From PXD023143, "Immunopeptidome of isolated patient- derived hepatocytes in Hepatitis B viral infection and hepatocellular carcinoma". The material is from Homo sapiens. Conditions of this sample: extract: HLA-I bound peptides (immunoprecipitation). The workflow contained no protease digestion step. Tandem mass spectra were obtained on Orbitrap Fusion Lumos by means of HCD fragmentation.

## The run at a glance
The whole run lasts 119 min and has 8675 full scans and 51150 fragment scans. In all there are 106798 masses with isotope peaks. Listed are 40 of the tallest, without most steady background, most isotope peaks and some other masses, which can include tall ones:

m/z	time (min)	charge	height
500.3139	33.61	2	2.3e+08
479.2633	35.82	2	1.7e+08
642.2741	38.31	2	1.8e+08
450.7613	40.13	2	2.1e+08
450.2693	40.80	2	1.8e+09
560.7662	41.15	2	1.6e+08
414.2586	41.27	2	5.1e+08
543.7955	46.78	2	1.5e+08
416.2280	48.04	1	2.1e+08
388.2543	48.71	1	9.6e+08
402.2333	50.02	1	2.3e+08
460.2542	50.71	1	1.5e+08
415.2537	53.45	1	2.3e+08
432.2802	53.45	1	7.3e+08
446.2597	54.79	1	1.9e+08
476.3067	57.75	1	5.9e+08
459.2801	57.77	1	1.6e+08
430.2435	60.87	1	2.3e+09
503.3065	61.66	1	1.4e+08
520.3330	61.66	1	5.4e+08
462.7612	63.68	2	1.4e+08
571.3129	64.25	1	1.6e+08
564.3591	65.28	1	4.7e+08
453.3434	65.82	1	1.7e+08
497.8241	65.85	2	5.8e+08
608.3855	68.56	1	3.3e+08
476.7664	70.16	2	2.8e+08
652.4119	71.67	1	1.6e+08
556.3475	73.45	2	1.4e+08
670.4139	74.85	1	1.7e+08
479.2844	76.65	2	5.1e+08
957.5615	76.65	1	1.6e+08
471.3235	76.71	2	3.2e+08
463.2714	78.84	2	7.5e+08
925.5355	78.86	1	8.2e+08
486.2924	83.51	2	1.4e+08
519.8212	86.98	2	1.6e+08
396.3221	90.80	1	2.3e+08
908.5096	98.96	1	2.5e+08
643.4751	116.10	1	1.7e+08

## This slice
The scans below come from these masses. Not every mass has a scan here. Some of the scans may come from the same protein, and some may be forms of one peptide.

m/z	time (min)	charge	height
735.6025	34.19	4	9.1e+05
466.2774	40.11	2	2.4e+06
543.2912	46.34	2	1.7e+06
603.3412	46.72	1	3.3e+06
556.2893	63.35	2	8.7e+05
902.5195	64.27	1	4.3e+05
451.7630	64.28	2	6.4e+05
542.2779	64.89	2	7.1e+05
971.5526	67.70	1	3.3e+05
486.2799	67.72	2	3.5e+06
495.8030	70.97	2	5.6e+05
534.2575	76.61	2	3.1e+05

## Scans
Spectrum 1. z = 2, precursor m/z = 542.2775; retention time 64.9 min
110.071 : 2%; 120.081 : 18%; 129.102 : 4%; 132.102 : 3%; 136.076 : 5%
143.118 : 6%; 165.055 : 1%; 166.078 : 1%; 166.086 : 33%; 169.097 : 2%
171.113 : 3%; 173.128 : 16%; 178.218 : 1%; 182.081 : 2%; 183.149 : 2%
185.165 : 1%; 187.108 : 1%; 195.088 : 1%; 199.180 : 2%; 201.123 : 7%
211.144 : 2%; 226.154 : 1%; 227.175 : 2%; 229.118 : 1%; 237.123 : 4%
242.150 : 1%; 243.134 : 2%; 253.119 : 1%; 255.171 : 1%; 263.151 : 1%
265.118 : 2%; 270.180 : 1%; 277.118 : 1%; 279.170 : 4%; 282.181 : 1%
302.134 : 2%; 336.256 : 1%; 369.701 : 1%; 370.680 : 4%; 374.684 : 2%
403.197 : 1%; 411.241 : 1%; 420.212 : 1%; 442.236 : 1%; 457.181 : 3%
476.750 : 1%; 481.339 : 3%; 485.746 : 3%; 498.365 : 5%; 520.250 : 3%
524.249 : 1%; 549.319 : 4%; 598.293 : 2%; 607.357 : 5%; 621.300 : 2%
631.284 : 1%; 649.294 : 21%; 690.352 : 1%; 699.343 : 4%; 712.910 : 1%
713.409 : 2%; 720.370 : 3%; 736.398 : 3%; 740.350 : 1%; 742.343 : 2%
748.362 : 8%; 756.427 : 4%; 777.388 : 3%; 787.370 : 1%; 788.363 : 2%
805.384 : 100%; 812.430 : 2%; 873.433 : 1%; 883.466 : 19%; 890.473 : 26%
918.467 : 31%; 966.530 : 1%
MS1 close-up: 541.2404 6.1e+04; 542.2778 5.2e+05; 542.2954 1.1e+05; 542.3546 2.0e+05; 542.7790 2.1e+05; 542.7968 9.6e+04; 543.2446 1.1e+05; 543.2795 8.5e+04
Proposed peptide: RYAEEVGIF
Estimated probability: 99%
Protein: N-acetylneuraminate-9-phosphate synthase (NANS, Q9NR45)
Peak identities:
* 120.081 = immonium F
* 136.076 = immonium Y
* 143.118 = internal GI-CO
* 166.086 = y1
* 171.113 = internal GI
* 229.118 = internal EV
* 270.180 = internal VGI
* 279.170 = y2
* 374.684 = b6++
* 403.197 = b7++
* 520.250 = b4
* 621.300 = a5
* 631.284 = b5-H2O
* 649.294 = b5
* 720.370 = a6
* 748.362 = b6
* 777.388 = a7
* 787.370 = b7-H2O
* 788.363 = b7-NH3
* 805.384 = b7
* 890.473 = a8
* 918.467 = b8
Likely interfering peptide: TVFEGRIYV, charge 2, m/z 542.30; its peaks: b2 201.123, y5 607.357, b6 690.352, y6 736.398, y7 883.466

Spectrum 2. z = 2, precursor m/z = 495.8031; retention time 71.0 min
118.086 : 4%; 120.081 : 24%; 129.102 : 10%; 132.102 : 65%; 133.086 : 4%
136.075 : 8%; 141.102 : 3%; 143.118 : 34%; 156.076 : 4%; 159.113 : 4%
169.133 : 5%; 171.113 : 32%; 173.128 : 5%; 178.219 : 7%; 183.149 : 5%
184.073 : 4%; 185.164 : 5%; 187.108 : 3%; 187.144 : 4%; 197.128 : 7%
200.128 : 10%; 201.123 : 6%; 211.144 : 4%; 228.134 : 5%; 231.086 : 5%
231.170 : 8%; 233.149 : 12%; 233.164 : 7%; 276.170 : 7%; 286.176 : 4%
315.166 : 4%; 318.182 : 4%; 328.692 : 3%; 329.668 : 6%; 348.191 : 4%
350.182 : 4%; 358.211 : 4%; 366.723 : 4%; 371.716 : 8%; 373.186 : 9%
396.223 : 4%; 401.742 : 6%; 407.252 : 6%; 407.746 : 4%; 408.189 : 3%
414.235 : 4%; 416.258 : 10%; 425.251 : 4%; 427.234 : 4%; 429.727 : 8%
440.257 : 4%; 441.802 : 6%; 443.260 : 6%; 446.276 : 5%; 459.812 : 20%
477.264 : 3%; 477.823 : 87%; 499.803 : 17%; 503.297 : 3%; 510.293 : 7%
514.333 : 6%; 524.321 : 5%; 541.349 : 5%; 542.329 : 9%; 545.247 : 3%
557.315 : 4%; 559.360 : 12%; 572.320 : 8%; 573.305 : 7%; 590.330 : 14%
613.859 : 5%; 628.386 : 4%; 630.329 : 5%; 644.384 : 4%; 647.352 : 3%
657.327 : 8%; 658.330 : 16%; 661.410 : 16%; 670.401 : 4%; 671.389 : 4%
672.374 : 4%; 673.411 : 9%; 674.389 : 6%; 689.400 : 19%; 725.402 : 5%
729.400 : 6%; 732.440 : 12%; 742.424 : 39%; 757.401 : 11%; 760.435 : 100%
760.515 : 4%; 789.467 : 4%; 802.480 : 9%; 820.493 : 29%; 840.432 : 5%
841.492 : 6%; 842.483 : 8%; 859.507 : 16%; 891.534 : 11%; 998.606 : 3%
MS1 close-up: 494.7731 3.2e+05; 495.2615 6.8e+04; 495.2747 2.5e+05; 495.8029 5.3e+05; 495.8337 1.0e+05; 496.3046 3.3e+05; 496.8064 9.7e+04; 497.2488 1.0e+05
Proposed peptide: VAFKINSVI
Estimated probability: 99%
Protein: S-adenosylmethionine-dependent nucleotide dehydratase RSAD2 (RSAD2, Q8WXG1)
Peak identities:
* 120.081 = immonium F
* 132.102 = y1
* 143.118 = a2
* 159.113 = internal SV-CO
* 171.113 = b2
* 187.108 = internal SV
* 228.134 = internal IN
* 231.170 = y2
* 276.170 = internal FK
* 315.166 = internal INS
* 318.182 = b3
* 328.692 = b6-NH3++
* 371.716 = b7-H2O++
* 401.742 = y7-H2O++
* 414.235 = y4-H2O
* 443.260 = internal KINS
* 446.276 = b4
* 503.297 = internal FKIN
* 541.349 = b5-H2O
* 542.329 = b5-NH3
* 559.360 = b5
* 732.440 = a7
* 742.424 = b7-H2O
* 760.435 = b7
* 802.480 = y7-H2O
* 820.493 = y7
* 841.492 = b8-H2O
* 842.483 = b8-NH3
* 859.507 = b8
* 891.534 = y8

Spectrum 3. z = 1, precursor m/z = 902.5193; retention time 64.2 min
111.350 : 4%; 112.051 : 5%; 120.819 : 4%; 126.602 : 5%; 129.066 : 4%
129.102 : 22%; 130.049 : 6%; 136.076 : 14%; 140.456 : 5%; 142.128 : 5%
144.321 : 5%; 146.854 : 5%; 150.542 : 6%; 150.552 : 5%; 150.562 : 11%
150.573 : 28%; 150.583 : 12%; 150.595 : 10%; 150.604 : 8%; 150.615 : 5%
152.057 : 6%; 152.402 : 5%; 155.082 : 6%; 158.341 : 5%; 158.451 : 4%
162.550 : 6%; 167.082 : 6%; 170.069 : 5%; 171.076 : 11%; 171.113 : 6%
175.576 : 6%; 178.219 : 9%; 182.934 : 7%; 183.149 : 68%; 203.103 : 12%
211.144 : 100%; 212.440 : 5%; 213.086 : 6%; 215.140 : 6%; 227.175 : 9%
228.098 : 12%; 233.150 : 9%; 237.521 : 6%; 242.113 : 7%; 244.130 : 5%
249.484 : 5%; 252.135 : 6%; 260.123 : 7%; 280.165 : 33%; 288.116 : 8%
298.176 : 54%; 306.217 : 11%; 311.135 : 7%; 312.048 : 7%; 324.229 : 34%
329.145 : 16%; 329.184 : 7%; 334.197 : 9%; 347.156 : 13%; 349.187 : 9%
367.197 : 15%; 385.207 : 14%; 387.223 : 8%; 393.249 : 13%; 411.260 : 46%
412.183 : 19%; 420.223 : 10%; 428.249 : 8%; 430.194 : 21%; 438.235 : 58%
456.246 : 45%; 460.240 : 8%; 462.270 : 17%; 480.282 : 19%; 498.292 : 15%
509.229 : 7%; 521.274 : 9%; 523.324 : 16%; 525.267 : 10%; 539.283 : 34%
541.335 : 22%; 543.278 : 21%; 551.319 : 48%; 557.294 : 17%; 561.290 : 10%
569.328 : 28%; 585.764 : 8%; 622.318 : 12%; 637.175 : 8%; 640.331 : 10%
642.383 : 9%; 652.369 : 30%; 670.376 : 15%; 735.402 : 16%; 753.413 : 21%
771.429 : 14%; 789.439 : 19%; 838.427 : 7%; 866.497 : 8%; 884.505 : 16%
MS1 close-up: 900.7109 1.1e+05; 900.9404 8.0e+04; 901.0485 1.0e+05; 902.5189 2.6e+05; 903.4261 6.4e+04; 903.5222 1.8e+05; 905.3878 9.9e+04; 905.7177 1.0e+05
Proposed peptide: LPISSATTI
Estimated probability: 99%
Protein: Biorientation of chromosomes in cell division protein 1-like 1 (BOD1L1, Q8NFC6)
Peak identities:
* 183.149 = a2
* 211.144 = b2
* 215.140 = y2-H2O
* 233.150 = y2
* 242.113 = internal SAT-H2O
* 260.123 = internal SAT
* 280.165 = internal PIS-H2O
* 298.176 = internal PIS
* 324.229 = b3
* 334.197 = y3
* 347.156 = internal SSAT
* 385.207 = internal PISS
* 387.223 = y4-H2O
* 393.249 = b4-H2O
* 411.260 = b4
* 456.246 = internal PISSA
* 480.282 = b5-H2O
* 498.292 = b5
* 541.335 = a6
* 551.319 = b6-H2O
* 557.294 = internal PISSAT
* 561.290 = y6-H2O
* 569.328 = b6
* 642.383 = a7
* 652.369 = b7-H2O
* 670.376 = b7
* 753.413 = b8-H2O
* 771.429 = b8
* 789.439 = y8
* 884.505 = p-H2O

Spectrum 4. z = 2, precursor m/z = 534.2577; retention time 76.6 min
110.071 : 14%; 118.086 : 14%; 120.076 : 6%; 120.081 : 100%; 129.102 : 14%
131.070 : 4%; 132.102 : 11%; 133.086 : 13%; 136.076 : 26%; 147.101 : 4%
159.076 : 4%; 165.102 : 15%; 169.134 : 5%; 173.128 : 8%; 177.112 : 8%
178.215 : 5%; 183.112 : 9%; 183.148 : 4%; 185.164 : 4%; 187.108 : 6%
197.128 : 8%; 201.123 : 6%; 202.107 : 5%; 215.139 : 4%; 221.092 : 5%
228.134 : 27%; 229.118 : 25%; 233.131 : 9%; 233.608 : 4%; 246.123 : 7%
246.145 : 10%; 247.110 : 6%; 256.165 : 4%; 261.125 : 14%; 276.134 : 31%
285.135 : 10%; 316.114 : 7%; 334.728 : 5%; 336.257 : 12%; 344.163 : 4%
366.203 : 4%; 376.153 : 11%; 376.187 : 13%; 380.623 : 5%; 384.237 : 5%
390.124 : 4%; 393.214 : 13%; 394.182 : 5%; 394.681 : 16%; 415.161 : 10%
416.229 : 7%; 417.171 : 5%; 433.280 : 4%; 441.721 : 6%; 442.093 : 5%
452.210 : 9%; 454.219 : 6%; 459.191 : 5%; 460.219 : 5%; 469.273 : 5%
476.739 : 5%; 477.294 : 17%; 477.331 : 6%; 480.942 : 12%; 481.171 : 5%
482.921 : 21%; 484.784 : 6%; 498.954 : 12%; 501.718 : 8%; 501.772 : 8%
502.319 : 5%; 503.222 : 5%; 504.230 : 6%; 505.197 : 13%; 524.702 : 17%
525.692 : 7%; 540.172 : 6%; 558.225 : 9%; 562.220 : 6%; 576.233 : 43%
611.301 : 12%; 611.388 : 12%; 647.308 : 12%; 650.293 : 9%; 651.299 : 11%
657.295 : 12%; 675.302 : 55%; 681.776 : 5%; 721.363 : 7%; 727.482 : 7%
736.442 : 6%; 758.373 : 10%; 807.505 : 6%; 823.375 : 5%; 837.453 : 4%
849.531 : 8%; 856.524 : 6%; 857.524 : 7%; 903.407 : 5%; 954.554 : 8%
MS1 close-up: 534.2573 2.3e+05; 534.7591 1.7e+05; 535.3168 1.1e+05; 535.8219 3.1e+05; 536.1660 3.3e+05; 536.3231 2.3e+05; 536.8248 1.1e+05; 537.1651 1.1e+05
Proposed peptide: M(+15.99)LDEAVFQV
Estimated probability: 99%
Protein: Neuron navigator 1 (NAV1, Q8NEY1)
Peak identities:
* 118.086 = y1
* 120.081 = immonium F
* 197.128 = b2-CH4SO
* 228.134 = y2-H2O
* 229.118 = y2-NH3
* 233.131 = a2
* 246.145 = y2
* 261.125 = b2
* 316.114 = internal DEA
* 376.153 = b3
* 376.187 = y3-NH3
* 393.214 = y3
* 505.197 = b4
* 558.225 = b5-H2O
* 576.233 = b5
* 611.301 = b6-CH4SO
* 647.308 = a6
* 657.295 = b6-H2O
* 675.302 = b6
* 758.373 = b7-CH4SO

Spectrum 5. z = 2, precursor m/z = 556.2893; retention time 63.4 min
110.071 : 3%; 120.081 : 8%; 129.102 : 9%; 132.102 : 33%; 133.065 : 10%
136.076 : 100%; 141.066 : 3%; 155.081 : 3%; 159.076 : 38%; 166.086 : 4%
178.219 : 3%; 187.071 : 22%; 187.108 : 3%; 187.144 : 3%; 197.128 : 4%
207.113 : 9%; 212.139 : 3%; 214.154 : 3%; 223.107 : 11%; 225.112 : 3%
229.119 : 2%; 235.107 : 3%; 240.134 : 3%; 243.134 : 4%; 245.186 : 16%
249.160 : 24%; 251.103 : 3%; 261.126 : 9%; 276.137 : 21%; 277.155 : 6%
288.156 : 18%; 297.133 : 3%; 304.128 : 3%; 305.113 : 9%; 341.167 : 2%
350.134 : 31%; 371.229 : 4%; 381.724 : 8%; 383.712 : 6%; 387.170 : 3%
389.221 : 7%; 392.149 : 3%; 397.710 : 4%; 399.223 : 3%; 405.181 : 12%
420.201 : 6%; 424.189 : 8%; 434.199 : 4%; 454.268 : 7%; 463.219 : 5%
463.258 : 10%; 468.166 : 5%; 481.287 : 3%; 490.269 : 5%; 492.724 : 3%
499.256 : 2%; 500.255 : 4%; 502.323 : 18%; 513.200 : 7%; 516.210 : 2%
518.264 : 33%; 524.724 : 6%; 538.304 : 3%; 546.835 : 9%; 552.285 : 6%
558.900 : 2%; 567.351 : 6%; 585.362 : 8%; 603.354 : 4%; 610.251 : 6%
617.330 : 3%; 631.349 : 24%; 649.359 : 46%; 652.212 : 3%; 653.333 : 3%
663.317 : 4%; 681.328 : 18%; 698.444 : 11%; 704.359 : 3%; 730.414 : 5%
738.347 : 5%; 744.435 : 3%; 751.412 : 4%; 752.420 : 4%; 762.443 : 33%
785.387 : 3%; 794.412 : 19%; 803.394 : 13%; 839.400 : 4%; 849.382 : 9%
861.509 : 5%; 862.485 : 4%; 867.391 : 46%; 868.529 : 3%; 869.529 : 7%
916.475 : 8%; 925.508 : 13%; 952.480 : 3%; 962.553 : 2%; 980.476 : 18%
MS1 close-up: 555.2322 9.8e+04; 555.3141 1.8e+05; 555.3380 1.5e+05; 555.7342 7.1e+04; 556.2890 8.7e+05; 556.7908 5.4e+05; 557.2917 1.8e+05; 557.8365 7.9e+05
Proposed peptide: DAYIM(+15.99)KELL
Estimated probability: 99%
Protein: G protein-coupled receptor kinase 3 (GRK3, P35626)
Peak identities:
* 132.102 = y1
* 136.076 = immonium Y
* 159.076 = a2
* 187.071 = b2
* 207.113 = internal AY-CO
* 235.107 = internal AY
* 243.134 = internal EL
* 245.186 = y2
* 249.160 = internal YI-CO
* 261.126 = internal IM(+15.99)
* 276.137 = internal M(+15.99)K
* 277.155 = internal YI
* 350.134 = b3
* 371.229 = internal KEL
* 381.724 = y6++
* 387.170 = internal M(+15.99)KE-H2O
* 389.221 = internal IM(+15.99)K
* 405.181 = internal M(+15.99)KE
* 424.189 = internal YIM(+15.99)
* 434.199 = b7++
* 463.219 = b4
* 463.258 = y7++
* 502.323 = y4
* 518.264 = internal IM(+15.99)KE
* 552.285 = internal YIM(+15.99)K
* 585.362 = y5-CH4SO
* 610.251 = b5
* 631.349 = y5-H2O
* 649.359 = y5
* 698.444 = y6-CH4SO
* 738.347 = b6
* 744.435 = y6-H2O
* 762.443 = y6
* 803.394 = b7-CH4SO
* 839.400 = a7
* 849.382 = b7-H2O
* 861.509 = y7-CH4SO
* 867.391 = b7
* 916.475 = b8-CH4SO
* 925.508 = y7
* 952.480 = a8
* 980.476 = b8

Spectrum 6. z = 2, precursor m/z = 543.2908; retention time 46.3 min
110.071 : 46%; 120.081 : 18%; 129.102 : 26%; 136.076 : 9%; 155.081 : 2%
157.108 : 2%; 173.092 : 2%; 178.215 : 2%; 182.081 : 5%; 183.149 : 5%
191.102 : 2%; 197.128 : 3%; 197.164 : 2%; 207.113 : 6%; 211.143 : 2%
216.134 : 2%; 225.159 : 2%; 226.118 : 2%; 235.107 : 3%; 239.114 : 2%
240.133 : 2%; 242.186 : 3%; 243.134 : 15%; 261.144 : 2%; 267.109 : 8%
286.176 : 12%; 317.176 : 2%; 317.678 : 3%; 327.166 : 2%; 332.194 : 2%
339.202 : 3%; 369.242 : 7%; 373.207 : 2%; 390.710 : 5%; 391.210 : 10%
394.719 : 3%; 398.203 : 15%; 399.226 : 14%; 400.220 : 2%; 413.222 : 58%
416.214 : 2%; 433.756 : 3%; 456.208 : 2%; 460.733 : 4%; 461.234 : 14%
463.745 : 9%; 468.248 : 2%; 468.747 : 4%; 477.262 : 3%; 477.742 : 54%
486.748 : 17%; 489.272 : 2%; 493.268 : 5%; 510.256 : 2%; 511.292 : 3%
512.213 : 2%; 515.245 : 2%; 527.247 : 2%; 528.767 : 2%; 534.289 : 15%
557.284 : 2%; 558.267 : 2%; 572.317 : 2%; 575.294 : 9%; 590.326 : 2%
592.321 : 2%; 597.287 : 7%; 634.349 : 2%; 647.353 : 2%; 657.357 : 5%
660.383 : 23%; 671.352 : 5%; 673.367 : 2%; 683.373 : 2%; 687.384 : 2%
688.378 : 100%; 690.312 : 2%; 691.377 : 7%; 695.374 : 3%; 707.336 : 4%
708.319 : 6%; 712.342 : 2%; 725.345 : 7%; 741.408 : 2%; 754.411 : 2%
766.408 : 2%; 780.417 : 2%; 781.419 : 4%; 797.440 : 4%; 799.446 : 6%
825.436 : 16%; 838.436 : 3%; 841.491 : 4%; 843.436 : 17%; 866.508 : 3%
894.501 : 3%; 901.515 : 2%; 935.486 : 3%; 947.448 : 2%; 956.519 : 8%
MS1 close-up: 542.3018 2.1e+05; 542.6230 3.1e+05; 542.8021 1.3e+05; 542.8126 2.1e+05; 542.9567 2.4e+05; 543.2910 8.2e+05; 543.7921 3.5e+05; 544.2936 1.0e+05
Proposed peptide: RYAPSLHEL
Estimated probability: 99%
Protein: T-cell activation inhibitor, mitochondrial (TCAIM, Q8N3R3)
Peak identities:
* 110.071 = immonium H
* 136.076 = immonium Y
* 207.113 = internal YA-CO
* 235.107 = internal YA
* 239.114 = internal HE-CO
* 243.134 = y2-H2O
* 261.144 = y2
* 267.109 = internal HE
* 391.210 = b3
* 398.203 = y3
* 413.222 = b7++
* 477.742 = b8++
* 511.292 = y4
* 534.289 = p-H2O++
* 557.284 = b5-H2O
* 558.267 = b5-NH3
* 575.294 = b5
* 660.383 = a6
* 671.352 = b6-NH3
* 688.378 = b6
* 695.374 = y6
* 766.408 = y7
* 797.440 = a7
* 825.436 = b7

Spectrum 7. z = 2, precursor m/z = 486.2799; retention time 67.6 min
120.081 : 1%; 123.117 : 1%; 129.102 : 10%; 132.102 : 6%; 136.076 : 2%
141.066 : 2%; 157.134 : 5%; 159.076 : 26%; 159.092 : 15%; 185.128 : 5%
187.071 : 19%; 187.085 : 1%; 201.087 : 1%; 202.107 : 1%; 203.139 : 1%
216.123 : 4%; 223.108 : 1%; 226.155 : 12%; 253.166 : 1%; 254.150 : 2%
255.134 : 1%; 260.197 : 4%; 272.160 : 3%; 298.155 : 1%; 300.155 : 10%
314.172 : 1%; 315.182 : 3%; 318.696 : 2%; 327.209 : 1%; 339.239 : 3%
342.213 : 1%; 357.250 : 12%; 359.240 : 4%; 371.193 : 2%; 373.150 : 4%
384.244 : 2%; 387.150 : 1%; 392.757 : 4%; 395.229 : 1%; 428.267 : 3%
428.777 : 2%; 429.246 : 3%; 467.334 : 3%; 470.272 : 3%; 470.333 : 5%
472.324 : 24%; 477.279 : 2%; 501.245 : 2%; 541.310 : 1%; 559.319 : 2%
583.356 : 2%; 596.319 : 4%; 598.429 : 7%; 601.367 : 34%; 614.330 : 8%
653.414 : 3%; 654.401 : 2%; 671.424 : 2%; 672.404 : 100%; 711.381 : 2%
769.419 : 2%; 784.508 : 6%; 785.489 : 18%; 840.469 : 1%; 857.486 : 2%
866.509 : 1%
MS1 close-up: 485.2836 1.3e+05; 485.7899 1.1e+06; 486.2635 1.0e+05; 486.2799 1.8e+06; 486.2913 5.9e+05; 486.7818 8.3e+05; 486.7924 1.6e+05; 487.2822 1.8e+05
Proposed peptide: DAIAEIRAI
Estimated probability: 99%
Protein: Cohesin subunit SA-2 (STAG2, Q8N3U4) (or a close relative)
Peak identities:
* 132.102 = y1
* 159.076 = a2
* 185.128 = y2-H2O
* 187.071 = b2
* 201.087 = internal AE
* 203.139 = y2
* 272.160 = a3
* 300.155 = b3
* 314.172 = internal IAE
* 342.213 = y3-NH3
* 359.240 = y3
* 371.193 = b4
* 384.244 = y7-H2O++
* 470.272 = internal AEIR
* 472.324 = y4
* 477.279 = p-H2O++
* 583.356 = y5-H2O
* 601.367 = y5
* 672.404 = y6
* 769.419 = b7
* 785.489 = y7
Likely interfering peptide: DAWKLPKI, charge 2, m/z 485.79; its peaks: y2 260.197, y3 357.250, b3 373.150, y4 470.333, b4 501.245, y5 598.429, b5 614.330, b6 711.381, y6 784.508

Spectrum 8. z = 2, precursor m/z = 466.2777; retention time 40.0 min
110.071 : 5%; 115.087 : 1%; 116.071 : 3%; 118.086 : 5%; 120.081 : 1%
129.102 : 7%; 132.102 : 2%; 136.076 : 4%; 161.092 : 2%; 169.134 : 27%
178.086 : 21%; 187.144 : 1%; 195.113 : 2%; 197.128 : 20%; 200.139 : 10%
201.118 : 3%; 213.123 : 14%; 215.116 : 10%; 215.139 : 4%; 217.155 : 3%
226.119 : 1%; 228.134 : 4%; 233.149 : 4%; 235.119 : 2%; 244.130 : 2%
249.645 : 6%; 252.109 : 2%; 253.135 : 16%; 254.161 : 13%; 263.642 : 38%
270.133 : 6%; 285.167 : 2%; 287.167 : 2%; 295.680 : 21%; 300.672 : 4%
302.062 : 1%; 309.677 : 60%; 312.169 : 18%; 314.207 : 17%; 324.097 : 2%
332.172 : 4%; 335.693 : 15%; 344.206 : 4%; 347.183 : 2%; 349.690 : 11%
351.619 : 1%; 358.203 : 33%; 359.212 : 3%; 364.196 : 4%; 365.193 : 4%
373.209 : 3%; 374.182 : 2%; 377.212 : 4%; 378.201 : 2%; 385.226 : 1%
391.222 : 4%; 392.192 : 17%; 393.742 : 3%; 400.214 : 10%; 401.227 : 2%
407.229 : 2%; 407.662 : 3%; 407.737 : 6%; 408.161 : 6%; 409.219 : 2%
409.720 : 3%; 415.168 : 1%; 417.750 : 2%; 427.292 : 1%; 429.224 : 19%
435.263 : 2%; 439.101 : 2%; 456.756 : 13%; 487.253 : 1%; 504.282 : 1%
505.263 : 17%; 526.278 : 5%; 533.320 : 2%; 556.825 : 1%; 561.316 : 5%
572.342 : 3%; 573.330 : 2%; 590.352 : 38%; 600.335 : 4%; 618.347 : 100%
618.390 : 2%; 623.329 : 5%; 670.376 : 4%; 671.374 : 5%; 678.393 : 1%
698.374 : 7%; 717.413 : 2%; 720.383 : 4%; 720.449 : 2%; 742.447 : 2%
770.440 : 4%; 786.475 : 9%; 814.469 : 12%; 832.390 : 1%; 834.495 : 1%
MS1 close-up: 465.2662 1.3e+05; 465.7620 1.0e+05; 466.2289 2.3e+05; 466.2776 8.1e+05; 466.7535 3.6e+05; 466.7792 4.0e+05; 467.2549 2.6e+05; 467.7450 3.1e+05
Proposed peptide: RPHNLPVV
Estimated probability: 98%
Protein: Protein DGCR6L (DGCR6L, Q9BY27)
Peak identities:
* 110.071 = immonium H
* 118.086 = y1
* 169.134 = internal PV-CO
* 197.128 = internal PV
* 200.139 = internal NL-CO
* 217.155 = y2
* 228.134 = internal NL
* 235.119 = internal PH
* 244.130 = b4-H2O++
* 252.109 = internal HN
* 253.135 = b4++
* 254.161 = b2
* 300.672 = b5-H2O++
* 309.677 = b5++
* 314.207 = y3
* 349.690 = b6-NH3++
* 358.203 = b6++
* 365.193 = internal HNL
* 373.209 = b3-H2O
* 391.222 = b3
* 407.737 = b7++
* 427.292 = y4
* 487.253 = b4-H2O
* 505.263 = b4
* 590.352 = a5
* 600.335 = b5-H2O
* 618.347 = b5
* 678.393 = y6
* 698.374 = b6-NH3
* 786.475 = a7
* 814.469 = b7

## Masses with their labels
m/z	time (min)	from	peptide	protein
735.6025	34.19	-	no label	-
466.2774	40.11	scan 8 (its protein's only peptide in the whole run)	RPHNLPVV	DGCR6L (rests on one peptide)
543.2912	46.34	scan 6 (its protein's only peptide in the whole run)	RYAPSLHEL	TCAIM (rests on one peptide)
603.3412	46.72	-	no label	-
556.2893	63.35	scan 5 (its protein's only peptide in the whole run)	DAYIM(+15.99)KELL	GRK3 (rests on one peptide)
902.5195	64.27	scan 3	LPISSATTI	BOD1L1
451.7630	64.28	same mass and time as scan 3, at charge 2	LPISSATTI	BOD1L1
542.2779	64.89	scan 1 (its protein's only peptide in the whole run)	RYAEEVGIF	NANS (rests on one peptide)
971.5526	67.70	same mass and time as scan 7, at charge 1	DAIAEIRAI	STAG2 (or a close relative)
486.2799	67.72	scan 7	DAIAEIRAI	STAG2 (or a close relative)
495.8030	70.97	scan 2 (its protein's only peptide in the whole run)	VAFKINSVI	RSAD2 (rests on one peptide)
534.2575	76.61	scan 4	M(+15.99)LDEAVFQV	NAV1